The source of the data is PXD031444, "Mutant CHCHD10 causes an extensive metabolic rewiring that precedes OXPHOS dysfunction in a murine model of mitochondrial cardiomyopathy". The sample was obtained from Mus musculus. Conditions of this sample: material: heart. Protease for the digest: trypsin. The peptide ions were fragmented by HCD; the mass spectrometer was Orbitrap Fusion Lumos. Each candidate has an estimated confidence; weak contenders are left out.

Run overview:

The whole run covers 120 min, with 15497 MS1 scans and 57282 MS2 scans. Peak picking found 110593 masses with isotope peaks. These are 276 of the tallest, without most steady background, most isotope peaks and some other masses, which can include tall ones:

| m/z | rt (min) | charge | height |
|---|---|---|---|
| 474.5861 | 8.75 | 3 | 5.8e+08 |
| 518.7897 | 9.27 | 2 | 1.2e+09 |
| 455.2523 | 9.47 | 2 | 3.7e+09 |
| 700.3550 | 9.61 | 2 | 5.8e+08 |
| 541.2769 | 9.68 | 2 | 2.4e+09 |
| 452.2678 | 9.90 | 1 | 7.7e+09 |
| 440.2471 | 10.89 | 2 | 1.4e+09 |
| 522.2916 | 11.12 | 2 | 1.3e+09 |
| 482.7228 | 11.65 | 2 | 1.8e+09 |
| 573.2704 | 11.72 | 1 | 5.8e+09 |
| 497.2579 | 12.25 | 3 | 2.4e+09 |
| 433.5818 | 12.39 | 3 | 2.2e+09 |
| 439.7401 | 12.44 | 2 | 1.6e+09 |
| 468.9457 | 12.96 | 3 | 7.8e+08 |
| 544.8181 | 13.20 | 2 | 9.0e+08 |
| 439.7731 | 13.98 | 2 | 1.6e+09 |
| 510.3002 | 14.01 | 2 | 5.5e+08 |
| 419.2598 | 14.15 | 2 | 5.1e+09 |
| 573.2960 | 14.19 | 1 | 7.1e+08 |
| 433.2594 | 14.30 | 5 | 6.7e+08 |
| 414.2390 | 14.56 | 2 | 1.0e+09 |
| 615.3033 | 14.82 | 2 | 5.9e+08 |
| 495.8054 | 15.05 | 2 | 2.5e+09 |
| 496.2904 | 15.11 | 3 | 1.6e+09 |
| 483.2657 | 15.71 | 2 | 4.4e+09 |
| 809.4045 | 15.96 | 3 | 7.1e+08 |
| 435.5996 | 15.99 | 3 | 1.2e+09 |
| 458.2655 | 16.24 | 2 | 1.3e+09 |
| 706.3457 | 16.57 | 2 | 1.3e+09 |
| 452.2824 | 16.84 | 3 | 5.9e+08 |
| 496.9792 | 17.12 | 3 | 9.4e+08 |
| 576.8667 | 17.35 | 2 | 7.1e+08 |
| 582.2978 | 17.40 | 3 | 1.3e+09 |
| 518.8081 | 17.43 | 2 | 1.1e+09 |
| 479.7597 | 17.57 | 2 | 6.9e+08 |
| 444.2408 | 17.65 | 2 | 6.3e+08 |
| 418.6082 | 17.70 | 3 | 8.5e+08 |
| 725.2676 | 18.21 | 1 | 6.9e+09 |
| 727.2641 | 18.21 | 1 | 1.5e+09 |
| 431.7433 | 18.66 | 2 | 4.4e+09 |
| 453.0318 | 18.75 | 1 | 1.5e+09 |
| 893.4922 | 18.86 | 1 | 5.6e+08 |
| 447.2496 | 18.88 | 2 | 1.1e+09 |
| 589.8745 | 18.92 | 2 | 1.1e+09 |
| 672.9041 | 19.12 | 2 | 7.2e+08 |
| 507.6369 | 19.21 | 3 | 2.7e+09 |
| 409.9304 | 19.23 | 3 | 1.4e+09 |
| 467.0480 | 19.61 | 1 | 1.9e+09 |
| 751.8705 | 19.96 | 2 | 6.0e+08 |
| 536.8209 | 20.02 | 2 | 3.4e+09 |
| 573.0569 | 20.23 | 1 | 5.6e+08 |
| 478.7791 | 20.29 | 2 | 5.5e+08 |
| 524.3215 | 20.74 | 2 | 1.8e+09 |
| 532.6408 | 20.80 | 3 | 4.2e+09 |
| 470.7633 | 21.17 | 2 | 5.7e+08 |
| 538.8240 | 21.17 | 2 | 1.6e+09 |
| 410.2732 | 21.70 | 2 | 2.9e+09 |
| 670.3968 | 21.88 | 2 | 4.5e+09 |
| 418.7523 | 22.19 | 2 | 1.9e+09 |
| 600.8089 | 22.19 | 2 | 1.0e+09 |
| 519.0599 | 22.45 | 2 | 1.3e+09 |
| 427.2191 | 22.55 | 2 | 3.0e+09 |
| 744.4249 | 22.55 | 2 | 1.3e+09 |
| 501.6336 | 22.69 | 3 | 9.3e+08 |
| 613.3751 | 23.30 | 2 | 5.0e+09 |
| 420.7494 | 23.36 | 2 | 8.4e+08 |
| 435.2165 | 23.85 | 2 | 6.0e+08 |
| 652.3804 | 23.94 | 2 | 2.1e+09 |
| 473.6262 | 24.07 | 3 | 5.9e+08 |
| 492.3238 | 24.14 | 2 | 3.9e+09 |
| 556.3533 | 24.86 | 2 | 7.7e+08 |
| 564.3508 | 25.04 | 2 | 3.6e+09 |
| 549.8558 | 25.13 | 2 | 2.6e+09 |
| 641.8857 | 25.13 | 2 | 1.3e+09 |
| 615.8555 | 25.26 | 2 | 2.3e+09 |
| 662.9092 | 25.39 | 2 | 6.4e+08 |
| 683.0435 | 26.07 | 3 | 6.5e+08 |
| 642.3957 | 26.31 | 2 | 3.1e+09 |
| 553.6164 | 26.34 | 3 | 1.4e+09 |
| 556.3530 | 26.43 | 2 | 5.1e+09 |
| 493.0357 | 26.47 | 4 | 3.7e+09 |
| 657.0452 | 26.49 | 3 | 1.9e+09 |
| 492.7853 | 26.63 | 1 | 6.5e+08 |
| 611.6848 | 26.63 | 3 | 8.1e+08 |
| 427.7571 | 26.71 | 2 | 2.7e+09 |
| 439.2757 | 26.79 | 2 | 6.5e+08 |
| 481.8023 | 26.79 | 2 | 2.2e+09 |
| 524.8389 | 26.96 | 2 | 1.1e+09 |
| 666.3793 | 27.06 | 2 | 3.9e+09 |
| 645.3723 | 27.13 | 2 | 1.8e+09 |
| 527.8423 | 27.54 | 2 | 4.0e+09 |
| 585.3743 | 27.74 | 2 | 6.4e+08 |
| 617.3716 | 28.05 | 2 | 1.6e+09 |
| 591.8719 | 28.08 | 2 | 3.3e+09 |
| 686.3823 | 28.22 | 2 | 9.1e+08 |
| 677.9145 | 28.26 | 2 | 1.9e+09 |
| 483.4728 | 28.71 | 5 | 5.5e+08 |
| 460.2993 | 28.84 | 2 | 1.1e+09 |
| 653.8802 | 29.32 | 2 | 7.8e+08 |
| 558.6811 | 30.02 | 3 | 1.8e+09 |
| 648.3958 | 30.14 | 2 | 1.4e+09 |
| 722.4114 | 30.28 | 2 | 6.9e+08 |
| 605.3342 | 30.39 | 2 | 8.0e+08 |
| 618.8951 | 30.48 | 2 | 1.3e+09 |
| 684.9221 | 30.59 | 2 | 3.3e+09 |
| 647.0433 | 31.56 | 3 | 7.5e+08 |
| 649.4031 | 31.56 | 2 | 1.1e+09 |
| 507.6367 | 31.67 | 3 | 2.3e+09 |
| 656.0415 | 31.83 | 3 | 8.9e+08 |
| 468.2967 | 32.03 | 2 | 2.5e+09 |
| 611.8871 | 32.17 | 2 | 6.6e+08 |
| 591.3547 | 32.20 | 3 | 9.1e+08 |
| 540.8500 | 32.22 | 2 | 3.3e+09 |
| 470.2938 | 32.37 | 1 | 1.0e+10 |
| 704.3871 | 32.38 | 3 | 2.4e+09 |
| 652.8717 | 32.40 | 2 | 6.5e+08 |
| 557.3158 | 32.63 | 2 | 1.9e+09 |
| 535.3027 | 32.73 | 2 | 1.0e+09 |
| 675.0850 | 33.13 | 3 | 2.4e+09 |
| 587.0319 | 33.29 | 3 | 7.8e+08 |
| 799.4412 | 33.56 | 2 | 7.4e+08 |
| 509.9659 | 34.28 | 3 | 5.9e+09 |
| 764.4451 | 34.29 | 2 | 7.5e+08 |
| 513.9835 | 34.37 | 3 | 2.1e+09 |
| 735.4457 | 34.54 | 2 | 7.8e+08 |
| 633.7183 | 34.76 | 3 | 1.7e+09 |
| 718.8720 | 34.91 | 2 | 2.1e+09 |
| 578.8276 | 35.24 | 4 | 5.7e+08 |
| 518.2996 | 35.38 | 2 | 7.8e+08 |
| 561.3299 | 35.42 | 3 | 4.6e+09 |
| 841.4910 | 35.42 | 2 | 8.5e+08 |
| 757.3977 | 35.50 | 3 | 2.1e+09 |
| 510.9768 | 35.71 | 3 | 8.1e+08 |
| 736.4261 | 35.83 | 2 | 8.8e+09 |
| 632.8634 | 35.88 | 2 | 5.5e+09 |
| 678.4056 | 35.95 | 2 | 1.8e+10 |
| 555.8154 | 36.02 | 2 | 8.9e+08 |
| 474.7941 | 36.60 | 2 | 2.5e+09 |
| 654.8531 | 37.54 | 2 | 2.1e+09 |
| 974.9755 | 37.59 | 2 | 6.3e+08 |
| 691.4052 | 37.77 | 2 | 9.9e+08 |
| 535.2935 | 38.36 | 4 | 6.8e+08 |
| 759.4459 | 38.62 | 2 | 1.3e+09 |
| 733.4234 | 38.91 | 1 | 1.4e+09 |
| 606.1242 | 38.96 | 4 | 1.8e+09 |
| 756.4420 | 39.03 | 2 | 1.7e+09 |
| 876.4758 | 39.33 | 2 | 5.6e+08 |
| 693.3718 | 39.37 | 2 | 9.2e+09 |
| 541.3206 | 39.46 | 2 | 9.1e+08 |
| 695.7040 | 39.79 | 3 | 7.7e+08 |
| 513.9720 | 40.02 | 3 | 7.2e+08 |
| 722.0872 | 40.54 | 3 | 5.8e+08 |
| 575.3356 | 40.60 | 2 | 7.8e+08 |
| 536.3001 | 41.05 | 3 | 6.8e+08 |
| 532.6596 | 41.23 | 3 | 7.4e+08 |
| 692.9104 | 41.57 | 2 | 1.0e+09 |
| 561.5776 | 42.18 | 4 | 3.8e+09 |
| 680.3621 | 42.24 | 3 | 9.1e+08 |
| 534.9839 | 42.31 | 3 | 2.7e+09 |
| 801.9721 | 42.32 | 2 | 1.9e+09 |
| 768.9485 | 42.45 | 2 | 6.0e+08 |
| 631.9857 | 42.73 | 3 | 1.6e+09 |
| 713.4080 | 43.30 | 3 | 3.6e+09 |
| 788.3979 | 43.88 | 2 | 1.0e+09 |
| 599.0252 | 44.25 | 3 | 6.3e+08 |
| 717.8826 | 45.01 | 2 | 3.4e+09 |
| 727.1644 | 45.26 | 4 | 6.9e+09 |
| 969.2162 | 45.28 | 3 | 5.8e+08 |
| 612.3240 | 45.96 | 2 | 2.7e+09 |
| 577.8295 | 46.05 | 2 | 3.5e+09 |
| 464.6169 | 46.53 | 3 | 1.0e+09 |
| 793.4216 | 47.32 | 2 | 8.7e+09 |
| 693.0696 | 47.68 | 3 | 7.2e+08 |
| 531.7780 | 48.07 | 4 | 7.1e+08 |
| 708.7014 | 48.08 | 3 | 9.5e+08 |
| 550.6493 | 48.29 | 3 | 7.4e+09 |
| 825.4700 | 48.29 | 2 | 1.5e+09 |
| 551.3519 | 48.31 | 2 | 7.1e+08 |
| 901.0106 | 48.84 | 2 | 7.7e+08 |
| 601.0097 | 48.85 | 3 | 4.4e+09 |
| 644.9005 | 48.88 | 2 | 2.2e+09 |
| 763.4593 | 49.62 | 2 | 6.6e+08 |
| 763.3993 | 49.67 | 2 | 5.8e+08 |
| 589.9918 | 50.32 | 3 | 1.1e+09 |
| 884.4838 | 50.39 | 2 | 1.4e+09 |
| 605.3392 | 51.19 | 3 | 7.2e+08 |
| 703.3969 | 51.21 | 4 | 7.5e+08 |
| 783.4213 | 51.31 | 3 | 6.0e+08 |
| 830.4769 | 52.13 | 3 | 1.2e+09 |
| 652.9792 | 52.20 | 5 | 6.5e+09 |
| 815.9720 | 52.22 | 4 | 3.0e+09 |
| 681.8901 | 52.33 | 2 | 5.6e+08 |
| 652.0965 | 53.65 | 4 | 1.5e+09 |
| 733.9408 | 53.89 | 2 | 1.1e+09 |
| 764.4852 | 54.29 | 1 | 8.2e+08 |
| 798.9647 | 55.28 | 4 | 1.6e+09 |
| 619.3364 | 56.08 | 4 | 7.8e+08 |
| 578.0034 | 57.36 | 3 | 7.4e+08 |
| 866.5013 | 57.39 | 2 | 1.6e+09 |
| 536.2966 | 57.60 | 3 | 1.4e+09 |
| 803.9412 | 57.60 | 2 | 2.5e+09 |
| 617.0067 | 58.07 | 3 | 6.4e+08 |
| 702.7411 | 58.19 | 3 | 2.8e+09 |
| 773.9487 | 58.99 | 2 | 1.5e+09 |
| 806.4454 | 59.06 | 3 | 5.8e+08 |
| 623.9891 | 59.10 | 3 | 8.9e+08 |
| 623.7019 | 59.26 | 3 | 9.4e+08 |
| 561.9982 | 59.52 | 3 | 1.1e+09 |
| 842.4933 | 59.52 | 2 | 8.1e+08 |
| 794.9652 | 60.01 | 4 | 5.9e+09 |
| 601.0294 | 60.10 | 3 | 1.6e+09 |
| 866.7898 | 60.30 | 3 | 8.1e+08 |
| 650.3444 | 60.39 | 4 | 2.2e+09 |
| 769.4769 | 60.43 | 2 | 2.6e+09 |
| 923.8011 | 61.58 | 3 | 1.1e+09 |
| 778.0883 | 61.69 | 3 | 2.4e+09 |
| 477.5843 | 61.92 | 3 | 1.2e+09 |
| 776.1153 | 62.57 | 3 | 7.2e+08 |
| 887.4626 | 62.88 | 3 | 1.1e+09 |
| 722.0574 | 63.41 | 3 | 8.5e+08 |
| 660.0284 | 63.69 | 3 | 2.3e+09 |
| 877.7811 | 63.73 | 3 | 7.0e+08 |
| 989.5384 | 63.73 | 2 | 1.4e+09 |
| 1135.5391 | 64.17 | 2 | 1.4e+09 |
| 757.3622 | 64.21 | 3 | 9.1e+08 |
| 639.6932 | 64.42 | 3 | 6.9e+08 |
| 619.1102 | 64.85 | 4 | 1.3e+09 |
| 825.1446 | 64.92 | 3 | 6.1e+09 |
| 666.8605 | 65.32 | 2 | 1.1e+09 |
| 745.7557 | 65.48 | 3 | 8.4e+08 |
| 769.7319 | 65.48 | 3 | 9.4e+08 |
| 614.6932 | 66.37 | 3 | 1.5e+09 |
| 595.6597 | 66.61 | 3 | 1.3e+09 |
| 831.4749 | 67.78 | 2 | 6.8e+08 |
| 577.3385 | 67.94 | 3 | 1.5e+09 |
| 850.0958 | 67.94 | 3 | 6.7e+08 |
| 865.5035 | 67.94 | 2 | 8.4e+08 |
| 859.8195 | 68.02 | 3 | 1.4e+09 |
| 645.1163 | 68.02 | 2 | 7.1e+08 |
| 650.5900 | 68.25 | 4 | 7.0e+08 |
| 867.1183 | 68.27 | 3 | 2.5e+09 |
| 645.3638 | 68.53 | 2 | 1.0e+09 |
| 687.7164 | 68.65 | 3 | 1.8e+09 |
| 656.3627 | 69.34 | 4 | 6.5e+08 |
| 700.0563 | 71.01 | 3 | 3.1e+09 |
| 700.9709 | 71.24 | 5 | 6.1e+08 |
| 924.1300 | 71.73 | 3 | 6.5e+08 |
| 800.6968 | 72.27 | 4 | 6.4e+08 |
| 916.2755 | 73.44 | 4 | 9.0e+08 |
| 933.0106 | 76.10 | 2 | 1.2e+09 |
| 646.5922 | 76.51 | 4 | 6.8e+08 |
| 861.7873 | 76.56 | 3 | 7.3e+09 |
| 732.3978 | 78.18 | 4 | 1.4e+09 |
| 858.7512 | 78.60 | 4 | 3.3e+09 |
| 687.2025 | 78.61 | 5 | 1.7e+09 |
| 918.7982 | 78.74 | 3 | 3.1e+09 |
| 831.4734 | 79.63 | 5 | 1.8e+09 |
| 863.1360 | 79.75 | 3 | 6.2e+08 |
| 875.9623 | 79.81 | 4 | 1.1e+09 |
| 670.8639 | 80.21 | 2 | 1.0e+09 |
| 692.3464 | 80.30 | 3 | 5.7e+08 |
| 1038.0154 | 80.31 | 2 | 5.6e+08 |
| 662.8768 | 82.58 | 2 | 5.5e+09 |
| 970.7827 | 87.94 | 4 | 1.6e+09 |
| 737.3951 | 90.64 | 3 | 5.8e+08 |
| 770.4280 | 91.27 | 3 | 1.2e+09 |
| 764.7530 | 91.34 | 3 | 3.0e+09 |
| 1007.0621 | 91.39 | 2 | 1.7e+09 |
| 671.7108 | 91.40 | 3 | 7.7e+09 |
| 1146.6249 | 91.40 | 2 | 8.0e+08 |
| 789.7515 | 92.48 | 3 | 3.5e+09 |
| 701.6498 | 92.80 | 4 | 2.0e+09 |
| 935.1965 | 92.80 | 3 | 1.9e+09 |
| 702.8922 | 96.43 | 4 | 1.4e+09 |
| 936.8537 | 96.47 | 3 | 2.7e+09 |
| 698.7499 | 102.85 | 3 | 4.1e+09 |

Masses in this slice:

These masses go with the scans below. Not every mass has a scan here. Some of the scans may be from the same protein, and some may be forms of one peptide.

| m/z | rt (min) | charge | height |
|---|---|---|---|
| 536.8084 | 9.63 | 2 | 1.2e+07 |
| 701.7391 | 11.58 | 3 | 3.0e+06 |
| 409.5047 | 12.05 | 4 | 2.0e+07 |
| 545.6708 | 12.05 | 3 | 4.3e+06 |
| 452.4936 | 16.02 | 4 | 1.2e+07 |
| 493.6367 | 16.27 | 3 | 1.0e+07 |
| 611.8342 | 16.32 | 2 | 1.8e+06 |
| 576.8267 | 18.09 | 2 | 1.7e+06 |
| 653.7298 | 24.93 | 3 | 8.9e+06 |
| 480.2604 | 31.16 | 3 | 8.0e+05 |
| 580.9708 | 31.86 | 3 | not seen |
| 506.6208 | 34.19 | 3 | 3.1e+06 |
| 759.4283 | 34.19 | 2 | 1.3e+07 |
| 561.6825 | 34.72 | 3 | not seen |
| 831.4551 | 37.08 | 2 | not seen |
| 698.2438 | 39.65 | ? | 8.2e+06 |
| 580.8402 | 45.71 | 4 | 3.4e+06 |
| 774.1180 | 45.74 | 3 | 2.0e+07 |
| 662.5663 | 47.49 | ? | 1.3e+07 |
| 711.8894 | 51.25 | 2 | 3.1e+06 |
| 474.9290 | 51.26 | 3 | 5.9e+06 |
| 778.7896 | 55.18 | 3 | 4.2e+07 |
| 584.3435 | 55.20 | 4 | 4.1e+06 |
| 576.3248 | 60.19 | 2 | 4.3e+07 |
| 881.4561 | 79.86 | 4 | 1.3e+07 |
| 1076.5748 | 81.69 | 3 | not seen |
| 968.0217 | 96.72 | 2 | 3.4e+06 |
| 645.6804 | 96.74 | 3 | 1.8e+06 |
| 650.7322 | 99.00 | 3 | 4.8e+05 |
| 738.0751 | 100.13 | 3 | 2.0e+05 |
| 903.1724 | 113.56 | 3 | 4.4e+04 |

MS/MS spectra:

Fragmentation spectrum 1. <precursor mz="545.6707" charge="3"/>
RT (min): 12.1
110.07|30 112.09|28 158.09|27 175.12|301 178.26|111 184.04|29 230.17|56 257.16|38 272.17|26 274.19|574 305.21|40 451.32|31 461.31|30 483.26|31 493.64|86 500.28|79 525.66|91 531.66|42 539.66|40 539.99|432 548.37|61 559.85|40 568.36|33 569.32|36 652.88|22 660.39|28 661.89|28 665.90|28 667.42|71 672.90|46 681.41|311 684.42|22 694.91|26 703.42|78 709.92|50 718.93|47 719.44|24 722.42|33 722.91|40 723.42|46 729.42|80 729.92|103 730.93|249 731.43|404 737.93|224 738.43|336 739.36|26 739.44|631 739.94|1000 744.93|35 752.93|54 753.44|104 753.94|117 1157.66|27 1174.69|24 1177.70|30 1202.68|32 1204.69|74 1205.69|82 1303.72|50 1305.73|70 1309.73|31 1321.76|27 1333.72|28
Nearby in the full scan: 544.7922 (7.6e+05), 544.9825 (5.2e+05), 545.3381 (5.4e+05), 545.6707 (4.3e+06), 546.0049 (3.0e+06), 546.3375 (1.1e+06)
ID: [+304.2071]-RNQK[+304.2071]PEVR (confidence 99%)
Peak annotations:
274.19: y2
539.99: precursor-NH3+++
681.41: b6++
175.12: y1
500.28: y4
703.42: b3
672.90: b6-NH3++
539.66: precursor-H2O+++
305.21: whole tag
559.85: b4-NH3++
257.16: y2-NH3
568.36: b4++
483.26: y4-NH3
461.31: b1
112.09: immonium R-NH3
158.09: y1-NH3
1157.66: y7-NH3
1174.69: y7

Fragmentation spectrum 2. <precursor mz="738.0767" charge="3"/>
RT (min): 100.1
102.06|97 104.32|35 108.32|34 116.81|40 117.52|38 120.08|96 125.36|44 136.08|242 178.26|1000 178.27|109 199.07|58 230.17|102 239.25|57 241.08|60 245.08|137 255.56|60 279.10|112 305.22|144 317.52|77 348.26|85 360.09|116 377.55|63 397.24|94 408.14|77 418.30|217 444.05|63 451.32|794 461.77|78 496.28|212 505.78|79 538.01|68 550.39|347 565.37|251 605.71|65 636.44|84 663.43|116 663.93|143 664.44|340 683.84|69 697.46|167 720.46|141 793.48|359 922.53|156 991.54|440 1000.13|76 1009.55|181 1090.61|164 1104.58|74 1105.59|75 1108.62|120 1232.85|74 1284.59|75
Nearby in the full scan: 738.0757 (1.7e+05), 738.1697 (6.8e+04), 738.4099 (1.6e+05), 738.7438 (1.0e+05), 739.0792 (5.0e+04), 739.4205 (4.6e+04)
ID: [+304.2071]-IFVEESVYDEFVK[+304.2071] (confidence 99%)
Peak annotations:
451.32: y1
991.54: b6-H2O
793.48: b4
550.39: y2
664.44: b3
565.37: b2
136.08: immonium Y
418.30: b1
1009.55: b6
697.46: y3
1090.61: b7-H2O
922.53: b5
305.22: whole tag
245.08: internal DE
1108.62: b7
279.10: internal YD
102.06: immonium E
120.08: immonium F
636.44: a3
408.14: internal YDE
1105.59: y6 isotope
1104.58: y6

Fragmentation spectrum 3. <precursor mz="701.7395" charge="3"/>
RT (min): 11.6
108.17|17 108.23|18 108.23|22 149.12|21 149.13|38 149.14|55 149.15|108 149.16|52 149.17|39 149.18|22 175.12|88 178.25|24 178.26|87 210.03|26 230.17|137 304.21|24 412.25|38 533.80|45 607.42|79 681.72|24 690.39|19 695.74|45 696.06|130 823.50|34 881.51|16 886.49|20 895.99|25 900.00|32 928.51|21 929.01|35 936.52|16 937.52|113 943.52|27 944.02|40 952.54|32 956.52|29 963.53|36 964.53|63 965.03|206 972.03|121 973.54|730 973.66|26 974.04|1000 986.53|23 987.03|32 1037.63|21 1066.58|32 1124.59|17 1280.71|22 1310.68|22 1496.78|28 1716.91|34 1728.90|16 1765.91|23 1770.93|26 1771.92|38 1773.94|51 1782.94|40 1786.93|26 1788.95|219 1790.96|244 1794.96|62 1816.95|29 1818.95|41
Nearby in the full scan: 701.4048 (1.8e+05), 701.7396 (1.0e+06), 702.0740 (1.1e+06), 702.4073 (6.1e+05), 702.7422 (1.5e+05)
ID: [+304.2071]-GK[+304.2071]NENESEK[+304.2071]R (confidence 99%)
Peak annotations:
965.03: b9++
696.06: precursor-NH3+++
175.12: y1
607.42: y2
533.80: y6++
695.74: precursor-H2O+++
412.25: y4++
823.50: y4
1066.58: y6
952.54: y5
956.52: b9-NH3++
1496.78: b8
304.21: y2++
1280.71: b6
1037.63: b4

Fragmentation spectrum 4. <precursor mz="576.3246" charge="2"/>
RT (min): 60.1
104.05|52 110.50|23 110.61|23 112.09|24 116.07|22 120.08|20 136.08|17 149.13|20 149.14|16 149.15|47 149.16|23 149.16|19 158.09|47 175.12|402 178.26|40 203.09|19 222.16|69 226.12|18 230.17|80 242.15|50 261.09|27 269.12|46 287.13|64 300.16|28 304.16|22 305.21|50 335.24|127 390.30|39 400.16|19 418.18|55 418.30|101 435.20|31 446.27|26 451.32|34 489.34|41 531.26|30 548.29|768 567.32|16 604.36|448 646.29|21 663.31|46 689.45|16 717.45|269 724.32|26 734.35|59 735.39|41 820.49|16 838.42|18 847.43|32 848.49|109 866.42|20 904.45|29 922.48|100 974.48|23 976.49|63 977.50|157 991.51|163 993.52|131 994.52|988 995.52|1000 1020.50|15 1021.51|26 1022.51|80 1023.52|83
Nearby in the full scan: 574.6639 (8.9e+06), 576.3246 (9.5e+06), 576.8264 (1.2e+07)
ID: [+304.2071]-LADLMER (confidence 99%)
Peak annotations:
548.29: y4
604.36: b3
175.12: y1
717.45: b4
848.49: b5
418.30: b1
287.13: y2-NH3
734.35: y6
418.18: y3-NH3
104.05: immonium M
305.21: whole tag
158.09: y1-NH3
663.31: y5
489.34: b2
390.30: a1
435.20: y3
531.26: y4-NH3
300.16: internal ADL
261.09: internal ME
112.09: immonium R-NH3
304.16: y2
646.29: y5-NH3
820.49: a5
689.45: a4
567.32: precursor-H2O++

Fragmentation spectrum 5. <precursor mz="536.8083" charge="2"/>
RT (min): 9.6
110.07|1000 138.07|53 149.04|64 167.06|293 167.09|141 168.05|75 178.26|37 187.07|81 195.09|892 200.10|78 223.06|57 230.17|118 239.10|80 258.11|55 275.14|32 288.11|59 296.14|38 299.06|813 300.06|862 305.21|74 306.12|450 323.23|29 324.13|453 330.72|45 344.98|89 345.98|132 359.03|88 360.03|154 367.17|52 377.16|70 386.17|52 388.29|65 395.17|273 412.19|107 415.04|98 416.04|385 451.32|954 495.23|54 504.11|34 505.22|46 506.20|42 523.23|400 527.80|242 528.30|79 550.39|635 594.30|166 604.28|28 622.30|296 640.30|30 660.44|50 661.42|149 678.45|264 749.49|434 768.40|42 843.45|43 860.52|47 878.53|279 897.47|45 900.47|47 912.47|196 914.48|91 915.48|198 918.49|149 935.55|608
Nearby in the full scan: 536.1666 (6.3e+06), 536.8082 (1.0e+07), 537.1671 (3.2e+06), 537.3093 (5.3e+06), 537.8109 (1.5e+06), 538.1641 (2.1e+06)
ID: HGEAQVK[+304.2071] (confidence 99%)
Peak annotations:
110.07: immonium H
451.32: y1
195.09: b2
550.39: y2
935.55: y6
324.13: b3
306.12: b3-H2O
749.49: y4
523.23: b5
622.30: b6
878.53: y5
395.17: b4
678.45: y3
527.80: precursor-H2O++
594.30: a6
661.42: y3-NH3
167.09: a2
187.07: internal GE
528.30: precursor-NH3++
200.10: internal AQ
305.21: whole tag
377.16: b4-H2O
258.11: internal GEA
495.23: a5
386.17: internal GEAQ
367.17: a4
660.44: y3-H2O
860.52: y5-H2O
505.22: b5-H2O
506.20: b5-NH3
296.14: a3
604.28: b6-H2O

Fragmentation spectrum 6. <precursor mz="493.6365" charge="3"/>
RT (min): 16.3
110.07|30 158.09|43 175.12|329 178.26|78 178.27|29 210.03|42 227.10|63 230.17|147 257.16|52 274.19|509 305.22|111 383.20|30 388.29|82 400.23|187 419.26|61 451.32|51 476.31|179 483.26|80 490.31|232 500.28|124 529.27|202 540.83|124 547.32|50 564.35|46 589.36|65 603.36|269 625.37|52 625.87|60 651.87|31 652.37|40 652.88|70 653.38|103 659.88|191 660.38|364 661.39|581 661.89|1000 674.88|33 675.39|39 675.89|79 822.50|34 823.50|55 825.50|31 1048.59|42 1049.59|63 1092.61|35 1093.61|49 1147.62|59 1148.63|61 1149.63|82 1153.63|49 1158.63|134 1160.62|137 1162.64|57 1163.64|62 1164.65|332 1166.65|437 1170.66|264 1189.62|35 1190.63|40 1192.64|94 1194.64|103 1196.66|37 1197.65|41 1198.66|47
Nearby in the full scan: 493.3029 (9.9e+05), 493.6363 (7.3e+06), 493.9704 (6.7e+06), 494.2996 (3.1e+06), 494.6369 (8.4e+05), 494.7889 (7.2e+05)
Compared with scan 1, this peptide measures about 156.10 Da lighter. Recurring here: scan 1's y1, y2 and y4. Moved by the same mass, divided by the ion's charge: that scan's b3 to 547.32 (b2 here), b4++ to 490.31 (b3++ here), b6++ to 603.36 (b5++ here).
ID: [+304.2071]-NQK[+304.2071]PEVR (confidence 98%)
Peak annotations:
274.19: y2
175.12: y1
603.36: b5++
490.31: b3++
500.28: y4
305.22: whole tag
483.26: y4-NH3
419.26: b1
257.16: y2-NH3
547.32: b2
158.09: y1-NH3

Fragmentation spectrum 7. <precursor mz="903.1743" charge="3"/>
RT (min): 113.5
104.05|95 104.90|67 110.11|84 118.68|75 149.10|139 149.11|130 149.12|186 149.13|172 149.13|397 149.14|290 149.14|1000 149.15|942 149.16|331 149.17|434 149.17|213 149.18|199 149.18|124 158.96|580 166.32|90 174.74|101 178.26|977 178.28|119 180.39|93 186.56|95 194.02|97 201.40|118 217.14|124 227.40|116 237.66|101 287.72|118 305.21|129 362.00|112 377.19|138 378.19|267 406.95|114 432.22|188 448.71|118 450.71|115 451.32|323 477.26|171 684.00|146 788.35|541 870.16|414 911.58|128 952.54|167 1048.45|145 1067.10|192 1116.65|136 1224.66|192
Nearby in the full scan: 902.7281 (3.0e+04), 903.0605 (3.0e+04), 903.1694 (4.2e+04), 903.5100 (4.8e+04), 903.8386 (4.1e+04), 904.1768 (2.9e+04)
ID: no confident match

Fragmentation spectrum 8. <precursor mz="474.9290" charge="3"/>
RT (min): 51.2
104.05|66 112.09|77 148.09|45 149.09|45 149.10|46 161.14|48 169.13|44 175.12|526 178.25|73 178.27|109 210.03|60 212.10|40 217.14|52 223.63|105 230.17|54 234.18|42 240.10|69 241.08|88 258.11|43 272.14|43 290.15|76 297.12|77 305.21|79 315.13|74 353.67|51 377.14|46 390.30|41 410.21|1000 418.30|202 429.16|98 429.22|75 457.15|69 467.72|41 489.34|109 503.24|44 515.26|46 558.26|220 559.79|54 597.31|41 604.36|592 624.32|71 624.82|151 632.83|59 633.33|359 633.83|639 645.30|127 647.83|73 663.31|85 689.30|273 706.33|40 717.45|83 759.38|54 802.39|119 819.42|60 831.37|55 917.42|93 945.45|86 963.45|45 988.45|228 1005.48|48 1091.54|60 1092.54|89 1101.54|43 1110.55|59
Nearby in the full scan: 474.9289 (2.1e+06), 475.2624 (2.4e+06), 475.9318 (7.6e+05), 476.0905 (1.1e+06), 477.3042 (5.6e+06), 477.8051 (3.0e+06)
Compared with scan 4, this peptide measures about 271.13 Da heavier. Recurring here: scan 4's b1, b2, b3, b4 and y1. Moved by the same mass: that scan's y3 to 706.33 (y5 here), y4 to 819.42 (y6 here), y6 to 1005.48 (y8 here).
ID: [+304.2071]-LADLMERDR (confidence 99%)
Peak annotations:
410.21: y6++
604.36: b3
175.12: y1
689.30: y5-NH3
988.45: y8-NH3
558.26: y4-NH3
418.30: b1
802.39: y6-NH3
489.34: b2
223.63: y3++
917.42: y7-NH3
717.45: b4
305.21: whole tag
112.09: immonium R-NH3
290.15: y2
429.22: y3-NH3
104.05: immonium M
819.42: y6
353.67: y5++
1005.48: y8
503.24: y8++
272.14: y2-H2O
467.72: y7++
390.30: a1
706.33: y5

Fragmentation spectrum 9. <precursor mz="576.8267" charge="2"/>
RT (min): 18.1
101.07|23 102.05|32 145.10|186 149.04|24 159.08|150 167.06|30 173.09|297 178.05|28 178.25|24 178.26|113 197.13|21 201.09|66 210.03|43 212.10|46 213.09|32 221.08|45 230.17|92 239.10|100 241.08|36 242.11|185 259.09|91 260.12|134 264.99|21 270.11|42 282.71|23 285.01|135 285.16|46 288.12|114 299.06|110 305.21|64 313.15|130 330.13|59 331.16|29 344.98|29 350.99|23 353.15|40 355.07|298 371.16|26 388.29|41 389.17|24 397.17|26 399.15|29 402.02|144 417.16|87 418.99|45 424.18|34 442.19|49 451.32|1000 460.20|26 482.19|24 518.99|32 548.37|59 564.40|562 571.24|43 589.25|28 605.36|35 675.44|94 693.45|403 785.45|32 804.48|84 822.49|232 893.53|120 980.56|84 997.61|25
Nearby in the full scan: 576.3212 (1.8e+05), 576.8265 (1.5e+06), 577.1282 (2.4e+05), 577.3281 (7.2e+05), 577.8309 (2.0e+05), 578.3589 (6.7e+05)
ID: TASAEEIK[+304.2071] (confidence 99%)
Peak annotations:
451.32: y1
564.40: y2
693.45: y3
173.09: b2
822.49: y4
145.10: a2
242.11: b3-H2O
159.08: internal AS
260.12: b3
313.15: b4-H2O
893.53: y5
288.12: internal SAE
675.44: y3-H2O
259.09: internal EE
417.16: internal SAEE
804.48: y4-H2O
980.56: y6
201.09: internal AE
305.21: whole tag
330.13: internal AEE
442.19: b5-H2O
571.24: b6-H2O
270.11: internal SAE-H2O
241.08: internal EE-H2O
102.05: immonium E
331.16: b4
589.25: b6
460.20: b5

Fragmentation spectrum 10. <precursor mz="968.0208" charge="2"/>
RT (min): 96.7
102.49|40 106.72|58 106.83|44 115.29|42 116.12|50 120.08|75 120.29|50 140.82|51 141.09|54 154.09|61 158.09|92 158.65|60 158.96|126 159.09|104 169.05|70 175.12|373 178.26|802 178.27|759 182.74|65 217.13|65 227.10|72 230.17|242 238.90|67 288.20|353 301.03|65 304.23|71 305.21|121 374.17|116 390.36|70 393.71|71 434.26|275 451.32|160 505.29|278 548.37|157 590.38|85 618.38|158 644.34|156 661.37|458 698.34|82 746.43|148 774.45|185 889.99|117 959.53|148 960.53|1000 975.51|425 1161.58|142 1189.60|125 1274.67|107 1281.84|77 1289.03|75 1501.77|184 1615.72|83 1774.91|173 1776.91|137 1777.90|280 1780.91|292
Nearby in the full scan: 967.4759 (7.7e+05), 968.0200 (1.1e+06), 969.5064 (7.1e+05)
ID: [+304.2071]-EALQNDWLPFELR (confidence 99%)
Peak annotations:
960.53: y7
661.37: y5
975.51: b6
175.12: y1
288.20: y2
505.29: b2
434.26: b1
774.45: y6
1501.77: y12
618.38: b3
644.34: y5-NH3
746.43: b4
1161.58: b7
1189.60: y9
305.21: whole tag
374.17: internal PFE
1274.67: b8
159.09: immonium W
158.09: y1-NH3
590.38: a3
120.08: immonium F

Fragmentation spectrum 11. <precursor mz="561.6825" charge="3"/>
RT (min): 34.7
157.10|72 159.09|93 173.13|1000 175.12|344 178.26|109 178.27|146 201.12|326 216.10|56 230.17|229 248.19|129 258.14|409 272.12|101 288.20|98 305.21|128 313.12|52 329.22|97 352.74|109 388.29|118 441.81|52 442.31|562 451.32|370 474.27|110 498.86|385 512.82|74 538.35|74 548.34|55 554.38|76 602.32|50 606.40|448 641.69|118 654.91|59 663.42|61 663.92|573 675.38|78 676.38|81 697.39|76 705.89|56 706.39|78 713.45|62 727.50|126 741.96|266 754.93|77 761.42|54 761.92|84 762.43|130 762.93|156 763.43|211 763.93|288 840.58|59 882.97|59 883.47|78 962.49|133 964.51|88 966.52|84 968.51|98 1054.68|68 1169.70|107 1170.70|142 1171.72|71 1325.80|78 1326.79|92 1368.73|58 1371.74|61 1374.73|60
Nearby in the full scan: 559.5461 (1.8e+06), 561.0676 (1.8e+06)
ID: SLGVDSQIK[+304.2071]K[+304.2071] (confidence 99%)
Peak annotations:
173.13: a2
663.92: y6++
442.31: y2++
606.40: y5++
258.14: b3
498.86: y3++
451.32: y1
201.12: b2
741.96: y8++
305.21: whole tag
272.12: internal GVD
554.38: y4-NH3++
157.10: internal GV
713.45: y7++
654.91: y6-H2O++
216.10: internal SQ

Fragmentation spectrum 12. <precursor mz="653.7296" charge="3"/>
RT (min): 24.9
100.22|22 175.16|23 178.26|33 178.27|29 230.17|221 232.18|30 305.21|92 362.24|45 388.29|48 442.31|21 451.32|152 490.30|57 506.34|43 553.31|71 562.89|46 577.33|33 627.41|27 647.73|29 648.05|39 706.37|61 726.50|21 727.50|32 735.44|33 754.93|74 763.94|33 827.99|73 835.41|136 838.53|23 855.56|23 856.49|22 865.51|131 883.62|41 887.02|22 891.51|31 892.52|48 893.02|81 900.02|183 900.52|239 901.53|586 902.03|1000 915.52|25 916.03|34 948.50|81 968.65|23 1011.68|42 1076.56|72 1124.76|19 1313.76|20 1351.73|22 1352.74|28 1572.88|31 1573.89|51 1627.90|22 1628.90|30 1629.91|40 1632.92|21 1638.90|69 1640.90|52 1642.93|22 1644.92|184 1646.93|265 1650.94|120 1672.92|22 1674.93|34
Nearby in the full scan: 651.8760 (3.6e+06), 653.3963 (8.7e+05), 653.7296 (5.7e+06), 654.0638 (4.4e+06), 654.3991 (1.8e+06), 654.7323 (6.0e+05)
ID: [+304.2071]-GQSEEIQK[+304.2071]K[+304.2071] (confidence 99%)
Peak annotations:
451.32: y1
835.41: b5
305.21: whole tag
948.50: b6
754.93: b8++
1076.56: b7
706.37: b4
490.30: b2
562.89: y4++
362.24: b1
506.34: y3++
1011.68: y3
883.62: y2
648.05: precursor-NH3+++
577.33: b3
735.44: y7++
647.73: precursor-H2O+++
627.41: y5++
442.31: y2++
1124.76: y4

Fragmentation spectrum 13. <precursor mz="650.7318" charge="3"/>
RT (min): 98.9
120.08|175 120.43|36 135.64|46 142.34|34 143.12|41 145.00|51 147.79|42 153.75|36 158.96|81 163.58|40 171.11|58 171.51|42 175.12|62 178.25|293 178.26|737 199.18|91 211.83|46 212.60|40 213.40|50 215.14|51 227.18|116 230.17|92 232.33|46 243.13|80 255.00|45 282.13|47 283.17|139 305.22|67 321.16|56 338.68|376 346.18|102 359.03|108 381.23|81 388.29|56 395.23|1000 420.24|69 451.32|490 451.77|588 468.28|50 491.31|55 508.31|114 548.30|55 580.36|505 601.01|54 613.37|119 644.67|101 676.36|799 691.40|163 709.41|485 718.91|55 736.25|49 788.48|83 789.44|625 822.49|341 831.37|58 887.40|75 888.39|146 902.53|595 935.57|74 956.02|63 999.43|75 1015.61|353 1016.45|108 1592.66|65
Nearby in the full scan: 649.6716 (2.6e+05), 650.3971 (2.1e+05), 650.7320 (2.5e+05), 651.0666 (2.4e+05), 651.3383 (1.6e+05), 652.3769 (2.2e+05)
ID: [+304.2071]-DQQILLLLEEK[+304.2071] (confidence 99%)
Peak annotations:
676.36: b3
789.44: b4
902.53: b5
580.36: y2
451.32: y1
709.41: y3
1015.61: b6
822.49: y4
691.40: y3-H2O
227.18: internal IL
199.18: internal IL-CO
243.13: internal LE
935.57: y5
420.24: b1
305.22: whole tag
548.30: b2
215.14: internal LE-CO

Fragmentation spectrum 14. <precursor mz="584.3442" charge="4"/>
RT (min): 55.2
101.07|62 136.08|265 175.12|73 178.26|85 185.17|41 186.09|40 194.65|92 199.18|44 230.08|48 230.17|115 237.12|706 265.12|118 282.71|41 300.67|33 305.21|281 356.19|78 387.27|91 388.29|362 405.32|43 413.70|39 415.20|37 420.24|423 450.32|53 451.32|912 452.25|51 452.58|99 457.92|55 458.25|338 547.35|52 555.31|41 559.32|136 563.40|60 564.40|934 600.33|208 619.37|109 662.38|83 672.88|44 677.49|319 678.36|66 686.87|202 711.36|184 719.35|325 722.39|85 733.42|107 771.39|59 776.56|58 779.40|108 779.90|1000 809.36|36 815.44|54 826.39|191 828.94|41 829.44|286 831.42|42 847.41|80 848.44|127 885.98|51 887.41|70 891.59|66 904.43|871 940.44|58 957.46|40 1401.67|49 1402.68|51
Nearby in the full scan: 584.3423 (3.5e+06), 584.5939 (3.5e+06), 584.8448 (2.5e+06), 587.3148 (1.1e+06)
ID: [+304.2071]-DYQDNK[+304.2071]ADVILK[+304.2071] (confidence 99%)
Peak annotations:
779.90: b8++
564.40: y2
451.32: y1
420.24: b1
677.49: y3
829.44: b9++
305.21: whole tag
136.08: immonium Y
686.87: b6++
826.39: b4
711.36: b3
619.37: internal K[+304.2071]AD
733.42: internal DNK[+304.2071]A
722.39: b7++
662.38: internal DNK[+304.2071]
678.36: b6-NH3++
891.59: y5
101.07: immonium Q
771.39: b8-NH3++
940.44: b5
776.56: y4
547.35: internal NK[+304.2071]
885.98: b10++
230.08: internal DN
282.71: y2++
555.31: a2
809.36: b4-NH3

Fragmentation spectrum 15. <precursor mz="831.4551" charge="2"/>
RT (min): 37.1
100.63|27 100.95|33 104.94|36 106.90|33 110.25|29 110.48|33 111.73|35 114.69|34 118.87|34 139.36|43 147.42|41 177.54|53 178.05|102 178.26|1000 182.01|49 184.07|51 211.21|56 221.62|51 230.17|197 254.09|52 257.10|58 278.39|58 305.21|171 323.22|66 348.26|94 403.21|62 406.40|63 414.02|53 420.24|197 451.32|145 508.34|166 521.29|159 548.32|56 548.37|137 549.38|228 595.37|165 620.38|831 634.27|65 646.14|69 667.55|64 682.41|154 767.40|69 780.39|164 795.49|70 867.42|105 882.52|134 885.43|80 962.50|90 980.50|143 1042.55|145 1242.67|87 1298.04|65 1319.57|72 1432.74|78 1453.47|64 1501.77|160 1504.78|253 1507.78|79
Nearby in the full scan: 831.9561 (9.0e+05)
ID: [+304.2071]-DTVC[+57.0215]SLSSGK[+304.2071] (confidence 99%)
Peak annotations:
420.24: b1
305.21: whole tag
508.34: y2
595.37: y3
780.39: b4
521.29: b2
682.41: y4
1042.55: y7
451.32: y1
980.50: b6
882.52: y6
867.42: b5
962.50: b6-H2O
1242.67: y9
795.49: y5

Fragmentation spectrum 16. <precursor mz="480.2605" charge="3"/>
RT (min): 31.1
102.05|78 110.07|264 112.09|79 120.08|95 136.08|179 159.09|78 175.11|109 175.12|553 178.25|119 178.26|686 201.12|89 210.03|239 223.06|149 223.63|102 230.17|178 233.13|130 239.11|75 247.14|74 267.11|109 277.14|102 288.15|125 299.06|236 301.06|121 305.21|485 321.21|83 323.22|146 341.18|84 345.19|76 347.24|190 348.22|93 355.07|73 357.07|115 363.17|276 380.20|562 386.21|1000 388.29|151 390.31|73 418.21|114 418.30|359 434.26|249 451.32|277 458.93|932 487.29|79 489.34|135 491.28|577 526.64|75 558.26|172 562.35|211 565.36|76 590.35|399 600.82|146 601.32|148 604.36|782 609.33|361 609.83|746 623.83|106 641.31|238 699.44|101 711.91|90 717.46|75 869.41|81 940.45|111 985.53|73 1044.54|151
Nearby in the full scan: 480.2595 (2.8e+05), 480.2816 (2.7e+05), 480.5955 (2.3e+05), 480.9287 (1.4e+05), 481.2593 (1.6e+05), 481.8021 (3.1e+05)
Relative to scan 8, this peptide measures about 15.99 Da heavier. Shared peaks include scan 8's b1, b2, b3, y1 and y3++. Moved by the same mass, divided by the ion's charge: scan 8's y6++ to 418.21.
ID: [+304.2071]-LADLM[+15.9949]ERDR (confidence 99%)
Peak annotations:
386.21: y6-CH4SO++
458.93: precursor-CH4SO+++
604.36: b3
175.12: y1
305.21: whole tag
418.30: b1
558.26: y4-NH3
489.34: b2
288.15: y4++
418.21: y6++
623.83: b8-H2O++
223.63: y3++
699.44: b4-H2O
112.09: immonium R-NH3
102.05: immonium E
390.31: a1

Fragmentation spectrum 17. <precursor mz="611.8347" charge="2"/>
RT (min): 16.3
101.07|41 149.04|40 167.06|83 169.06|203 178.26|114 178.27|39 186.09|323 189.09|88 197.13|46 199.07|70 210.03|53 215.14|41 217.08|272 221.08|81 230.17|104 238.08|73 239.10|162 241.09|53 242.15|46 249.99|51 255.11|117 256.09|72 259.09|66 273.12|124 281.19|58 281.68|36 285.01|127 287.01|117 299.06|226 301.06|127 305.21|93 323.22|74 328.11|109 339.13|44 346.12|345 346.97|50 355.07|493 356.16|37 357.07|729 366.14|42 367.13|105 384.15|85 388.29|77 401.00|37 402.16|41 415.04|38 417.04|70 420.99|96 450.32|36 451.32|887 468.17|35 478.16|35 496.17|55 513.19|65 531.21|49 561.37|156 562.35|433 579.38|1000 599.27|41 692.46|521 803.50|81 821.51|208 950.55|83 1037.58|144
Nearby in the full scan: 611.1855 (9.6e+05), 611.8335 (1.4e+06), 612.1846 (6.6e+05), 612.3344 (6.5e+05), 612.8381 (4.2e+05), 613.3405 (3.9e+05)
ID: GQSEEIQK[+304.2071] (confidence 99%)
Peak annotations:
579.38: y2
451.32: y1
692.46: y3
562.35: y2-NH3
346.12: internal SEE
186.09: b2
217.08: internal SE
821.51: y4
169.06: b2-NH3
561.37: y2-H2O
1037.58: y6
273.12: b3
255.11: b3-H2O
328.11: internal SEE-H2O
305.21: whole tag
189.09: internal SE-CO
384.15: b4-H2O
950.55: y5
803.50: y4-H2O
256.09: b3-NH3
199.07: internal SE-H2O
259.09: internal EE
513.19: b5-H2O
531.21: b5
242.15: internal IQ
101.07: immonium Q
402.16: b4

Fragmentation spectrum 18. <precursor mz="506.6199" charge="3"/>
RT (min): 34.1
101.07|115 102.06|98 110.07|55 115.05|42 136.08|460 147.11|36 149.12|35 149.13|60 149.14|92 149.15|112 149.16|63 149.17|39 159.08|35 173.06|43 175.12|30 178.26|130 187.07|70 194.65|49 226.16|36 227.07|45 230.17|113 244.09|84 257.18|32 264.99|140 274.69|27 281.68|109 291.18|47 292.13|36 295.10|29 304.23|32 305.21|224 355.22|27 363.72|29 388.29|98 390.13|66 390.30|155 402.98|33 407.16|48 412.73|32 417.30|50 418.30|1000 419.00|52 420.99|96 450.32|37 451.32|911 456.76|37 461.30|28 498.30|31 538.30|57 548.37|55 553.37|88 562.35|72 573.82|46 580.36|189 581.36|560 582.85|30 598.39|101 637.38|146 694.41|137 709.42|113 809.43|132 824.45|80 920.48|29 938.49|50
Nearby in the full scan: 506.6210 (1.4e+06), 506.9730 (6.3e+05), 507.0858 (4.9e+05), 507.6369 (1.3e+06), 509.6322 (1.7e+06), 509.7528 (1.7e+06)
ID: [+304.2071]-LYQDGGEK[+304.2071] (confidence 99%)
Peak annotations:
418.30: b1
451.32: y1
581.36: b2
136.08: immonium Y
305.21: whole tag
580.36: y2
390.30: a1
637.38: y3
694.41: y4
809.43: y5
101.07: immonium Q
709.42: b3
281.68: y2-H2O++
102.06: immonium E
553.37: a2
244.09: internal QD
824.45: b4
562.35: y2-H2O
187.07: internal GE
938.49: b6
407.16: internal YQD
173.06: internal DG
115.05: internal GG
226.16: y1++
292.13: internal YQ
159.08: internal GE-CO
920.48: b6-H2O

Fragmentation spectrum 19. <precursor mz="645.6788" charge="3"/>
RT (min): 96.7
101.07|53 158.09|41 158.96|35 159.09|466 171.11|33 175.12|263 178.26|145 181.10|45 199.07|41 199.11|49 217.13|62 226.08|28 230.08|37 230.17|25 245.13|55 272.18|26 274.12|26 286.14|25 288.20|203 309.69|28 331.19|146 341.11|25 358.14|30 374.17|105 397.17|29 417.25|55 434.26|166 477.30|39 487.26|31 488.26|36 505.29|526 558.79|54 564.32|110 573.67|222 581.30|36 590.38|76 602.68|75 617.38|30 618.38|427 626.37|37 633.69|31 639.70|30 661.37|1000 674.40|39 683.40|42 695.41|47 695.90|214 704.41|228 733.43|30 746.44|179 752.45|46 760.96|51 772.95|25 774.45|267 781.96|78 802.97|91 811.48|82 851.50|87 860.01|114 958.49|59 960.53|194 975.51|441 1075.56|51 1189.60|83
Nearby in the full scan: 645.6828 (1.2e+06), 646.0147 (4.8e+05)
Same neutral mass as scan 10, at another charge and at about the same time. Recurring here: scan 10's b4, b6, y1, y2, y5, y6, y7 and y9.
ID: [+304.2071]-EALQNDWLPFELR (confidence 90%)
Peak annotations:
661.37: y5
505.29: b2
159.09: immonium W
975.51: b6
618.38: b3
774.45: y6
175.12: y1
288.20: y2
960.53: y7
746.44: b4
434.26: b1
331.19: y5++
564.32: y4
374.17: internal PFE
1189.60: y9
590.38: a3
217.13: internal PF-CO
958.49: b6-NH3
417.25: y3
245.13: internal PF
101.07: immonium Q
1075.56: y8
158.09: y1-NH3
477.30: a2
230.08: internal ND
487.26: internal LPFE
358.14: internal QND

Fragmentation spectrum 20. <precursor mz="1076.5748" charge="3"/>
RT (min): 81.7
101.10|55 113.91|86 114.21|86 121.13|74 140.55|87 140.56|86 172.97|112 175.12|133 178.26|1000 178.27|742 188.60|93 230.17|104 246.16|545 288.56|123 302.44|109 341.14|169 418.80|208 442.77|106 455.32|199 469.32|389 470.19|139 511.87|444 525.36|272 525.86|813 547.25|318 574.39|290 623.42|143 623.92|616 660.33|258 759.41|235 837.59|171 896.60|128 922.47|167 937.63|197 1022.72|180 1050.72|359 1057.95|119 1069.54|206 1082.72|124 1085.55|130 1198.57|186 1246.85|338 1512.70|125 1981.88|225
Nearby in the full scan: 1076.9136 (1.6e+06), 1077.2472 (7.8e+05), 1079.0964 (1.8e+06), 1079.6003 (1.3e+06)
ID: [+304.2071]-K[+304.2071]VTLPVPDQEGQEEFYVLGEDAR (confidence 99%)
Peak annotations:
525.86: b4++
623.92: b6++
246.16: y2
469.32: b3++
1050.72: b4
1246.85: b6
547.25: y5
574.39: b5++
660.33: y6
759.41: y7
1981.88: y17
418.80: b2++
1069.54: y9
937.63: b3
1198.57: y10
1022.72: a4
341.14: internal PDQ
922.47: y8
470.19: internal PDQE
175.12: y1
1512.70: y13

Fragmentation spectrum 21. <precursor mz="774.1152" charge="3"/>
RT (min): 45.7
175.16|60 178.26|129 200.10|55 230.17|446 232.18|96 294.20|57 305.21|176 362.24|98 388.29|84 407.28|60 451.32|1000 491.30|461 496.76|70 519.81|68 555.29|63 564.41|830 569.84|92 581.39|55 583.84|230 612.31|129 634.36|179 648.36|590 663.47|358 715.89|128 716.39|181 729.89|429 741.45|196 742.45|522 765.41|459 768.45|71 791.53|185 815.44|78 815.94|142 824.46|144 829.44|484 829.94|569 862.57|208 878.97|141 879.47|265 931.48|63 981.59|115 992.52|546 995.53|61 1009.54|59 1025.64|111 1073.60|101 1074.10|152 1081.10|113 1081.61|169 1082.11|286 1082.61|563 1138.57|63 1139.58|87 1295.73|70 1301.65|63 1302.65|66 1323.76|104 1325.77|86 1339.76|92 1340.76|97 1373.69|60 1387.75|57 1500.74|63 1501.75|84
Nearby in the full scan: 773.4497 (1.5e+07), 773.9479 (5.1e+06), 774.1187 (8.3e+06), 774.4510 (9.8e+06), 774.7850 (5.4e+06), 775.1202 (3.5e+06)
ID: [+304.2071]-K[+304.2071]EDGQEYAQVIK[+304.2071] (confidence 99%)
Peak annotations:
451.32: y1
564.41: y2
648.36: b6++
829.94: b9++ isotope
829.44: b9++
491.30: b3++
765.41: b8++
729.89: b7++
663.47: y3
879.47: b10++ isotope
583.84: b5++
862.57: y5
791.53: y4
305.21: whole tag
878.97: b10++
981.59: b3
1025.64: y6
1340.76: y9 isotope
1339.76: y9
768.45: precursor-NH3+++
519.81: b4++
200.10: internal AQ

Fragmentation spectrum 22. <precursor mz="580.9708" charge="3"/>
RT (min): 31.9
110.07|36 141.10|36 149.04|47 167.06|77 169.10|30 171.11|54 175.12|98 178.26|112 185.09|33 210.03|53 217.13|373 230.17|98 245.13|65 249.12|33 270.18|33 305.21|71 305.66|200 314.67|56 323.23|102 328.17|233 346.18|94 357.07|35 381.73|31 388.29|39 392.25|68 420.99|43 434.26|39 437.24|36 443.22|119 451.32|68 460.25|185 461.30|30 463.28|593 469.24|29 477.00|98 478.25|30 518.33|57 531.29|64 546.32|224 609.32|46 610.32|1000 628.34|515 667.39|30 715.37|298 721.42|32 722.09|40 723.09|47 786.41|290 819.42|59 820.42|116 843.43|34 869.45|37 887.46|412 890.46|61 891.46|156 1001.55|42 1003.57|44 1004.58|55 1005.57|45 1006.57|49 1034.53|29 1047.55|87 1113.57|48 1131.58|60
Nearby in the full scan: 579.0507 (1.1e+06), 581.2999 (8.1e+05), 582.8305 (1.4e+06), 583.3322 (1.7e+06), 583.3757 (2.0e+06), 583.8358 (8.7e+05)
ID: [+304.2071]-SAM[+15.9949]PFTASPAPSTR (confidence 99%)
Peak annotations:
610.32: b3
463.28: b2
628.34: y6
887.46: y9
217.13: internal PF-CO
715.37: y7
786.41: y8
328.17: internal PFT-H2O
546.32: b3-CH4SO
460.25: y4
443.22: y4-NH3
175.12: y1
346.18: internal PFT
305.21: whole tag
392.25: b1
245.13: internal PF
531.29: y5
1131.58: y11
314.67: y6++
1113.57: b8
869.45: y9-H2O
141.10: internal PA-CO
249.12: internal FT
185.09: internal SP
169.10: internal PA
1034.53: y10

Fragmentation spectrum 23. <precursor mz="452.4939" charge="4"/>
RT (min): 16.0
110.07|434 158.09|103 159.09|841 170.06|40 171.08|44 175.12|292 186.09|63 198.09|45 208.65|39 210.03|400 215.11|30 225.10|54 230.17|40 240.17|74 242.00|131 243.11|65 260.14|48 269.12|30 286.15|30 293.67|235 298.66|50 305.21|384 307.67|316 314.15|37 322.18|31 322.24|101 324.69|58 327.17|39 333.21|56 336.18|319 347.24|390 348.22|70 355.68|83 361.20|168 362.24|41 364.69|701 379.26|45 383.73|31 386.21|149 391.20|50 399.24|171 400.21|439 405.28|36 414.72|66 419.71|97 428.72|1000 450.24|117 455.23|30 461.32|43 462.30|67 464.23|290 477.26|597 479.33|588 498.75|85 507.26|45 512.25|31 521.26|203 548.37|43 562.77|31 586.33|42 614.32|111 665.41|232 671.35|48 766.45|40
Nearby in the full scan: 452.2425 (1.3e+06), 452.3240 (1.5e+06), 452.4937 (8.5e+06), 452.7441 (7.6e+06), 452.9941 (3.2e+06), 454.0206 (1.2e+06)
ID: no confident match

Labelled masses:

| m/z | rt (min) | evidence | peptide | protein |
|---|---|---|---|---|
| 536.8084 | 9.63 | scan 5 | HGEAQVK[+304.2071] | Pgam1 |
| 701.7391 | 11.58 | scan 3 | [+304.2071]-GK[+304.2071]NENESEK[+304.2071]R | Eif1a (or a close relative) |
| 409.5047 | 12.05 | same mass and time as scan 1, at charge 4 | [+304.2071]-RNQK[+304.2071]PEVR | Rpl24 |
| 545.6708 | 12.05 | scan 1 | [+304.2071]-RNQK[+304.2071]PEVR | Rpl24 |
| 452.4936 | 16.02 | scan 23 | no label | - |
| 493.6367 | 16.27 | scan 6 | [+304.2071]-NQK[+304.2071]PEVR | Rpl24 |
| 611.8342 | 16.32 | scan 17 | GQSEEIQK[+304.2071] | Rpl24 |
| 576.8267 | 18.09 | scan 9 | TASAEEIK[+304.2071] | Plaa |
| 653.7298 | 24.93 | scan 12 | [+304.2071]-GQSEEIQK[+304.2071]K[+304.2071] | Rpl24 |
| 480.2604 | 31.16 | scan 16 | [+304.2071]-LADLM[+15.9949]ERDR | Aldh1a1 (or a close relative) |
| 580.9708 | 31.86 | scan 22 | [+304.2071]-SAM[+15.9949]PFTASPAPSTR | Pdlim1 |
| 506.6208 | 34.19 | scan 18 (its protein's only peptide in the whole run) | [+304.2071]-LYQDGGEK[+304.2071] | Oxld1 (rests on one peptide) |
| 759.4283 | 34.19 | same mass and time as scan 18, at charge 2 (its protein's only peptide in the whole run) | [+304.2071]-LYQDGGEK[+304.2071] | Oxld1 (rests on one peptide) |
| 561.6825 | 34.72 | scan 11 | SLGVDSQIK[+304.2071]K[+304.2071] | Plaa |
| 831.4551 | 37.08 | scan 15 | [+304.2071]-DTVC[+57.0215]SLSSGK[+304.2071] | Plaa |
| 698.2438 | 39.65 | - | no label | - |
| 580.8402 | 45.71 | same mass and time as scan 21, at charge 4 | [+304.2071]-K[+304.2071]EDGQEYAQVIK[+304.2071] | Eif1a (or a close relative) |
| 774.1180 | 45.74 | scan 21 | [+304.2071]-K[+304.2071]EDGQEYAQVIK[+304.2071] | Eif1a (or a close relative) |
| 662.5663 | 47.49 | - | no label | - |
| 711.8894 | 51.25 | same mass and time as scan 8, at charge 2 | [+304.2071]-LADLMERDR | Aldh1a1 (or a close relative) |
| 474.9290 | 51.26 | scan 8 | [+304.2071]-LADLMERDR | Aldh1a1 (or a close relative) |
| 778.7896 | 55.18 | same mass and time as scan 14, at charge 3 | [+304.2071]-DYQDNK[+304.2071]ADVILK[+304.2071] | Eif1a (or a close relative) |
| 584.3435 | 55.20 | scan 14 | [+304.2071]-DYQDNK[+304.2071]ADVILK[+304.2071] | Eif1a (or a close relative) |
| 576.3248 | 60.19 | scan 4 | [+304.2071]-LADLMER | Aldh1a1 (or a close relative) |
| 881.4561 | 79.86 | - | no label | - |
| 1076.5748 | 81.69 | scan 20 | [+304.2071]-K[+304.2071]VTLPVPDQEGQEEFYVLGEDAR | Ubxn6 |
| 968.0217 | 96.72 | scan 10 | [+304.2071]-EALQNDWLPFELR | Ubxn6 |
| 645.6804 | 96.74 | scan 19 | [+304.2071]-EALQNDWLPFELR | Ubxn6 |
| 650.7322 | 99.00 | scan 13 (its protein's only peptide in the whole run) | [+304.2071]-DQQILLLLEEK[+304.2071] | Akap13 (rests on one peptide) |
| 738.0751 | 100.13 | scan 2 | [+304.2071]-IFVEESVYDEFVK[+304.2071] | Aldh1a1 |
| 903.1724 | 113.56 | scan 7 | no label | - |

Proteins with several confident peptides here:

- Scans 1, 6, 12 and 17: 4 peptides of Large ribosomal subunit protein eL24 (Rpl24, Q8BP67). These scans cover residues 62-70 and 94-101 of its 157 residues.
- Scans 2, 4, 8 and 16: 3 peptides of Aldehyde dehydrogenase 1A1 (Aldh1a1, P24549). These scans cover residues 92-100 and 309-321 of its 501 residues. 2 of the peptides could also come from a close relative.
- Scans 3, 14 and 21: 3 peptides of Eukaryotic translation initiation factor 1A (Eif1a, Q60872). These scans cover residues 15-24, 29-40 and 83-94 of its 144 residues. Each could also come from a close relative.
- Scans 9, 11 and 15: 3 peptides of Phospholipase A-2-activating protein (Plaa, P27612). These scans cover residues 113-122, 304-311 and 764-773 of its 794 residues.
- Scans 10, 19 and 20: 2 peptides of UBX domain-containing protein 6 (Ubxn6, Q99PL6). These scans cover residues 225-247 and 368-380 of its 442 residues.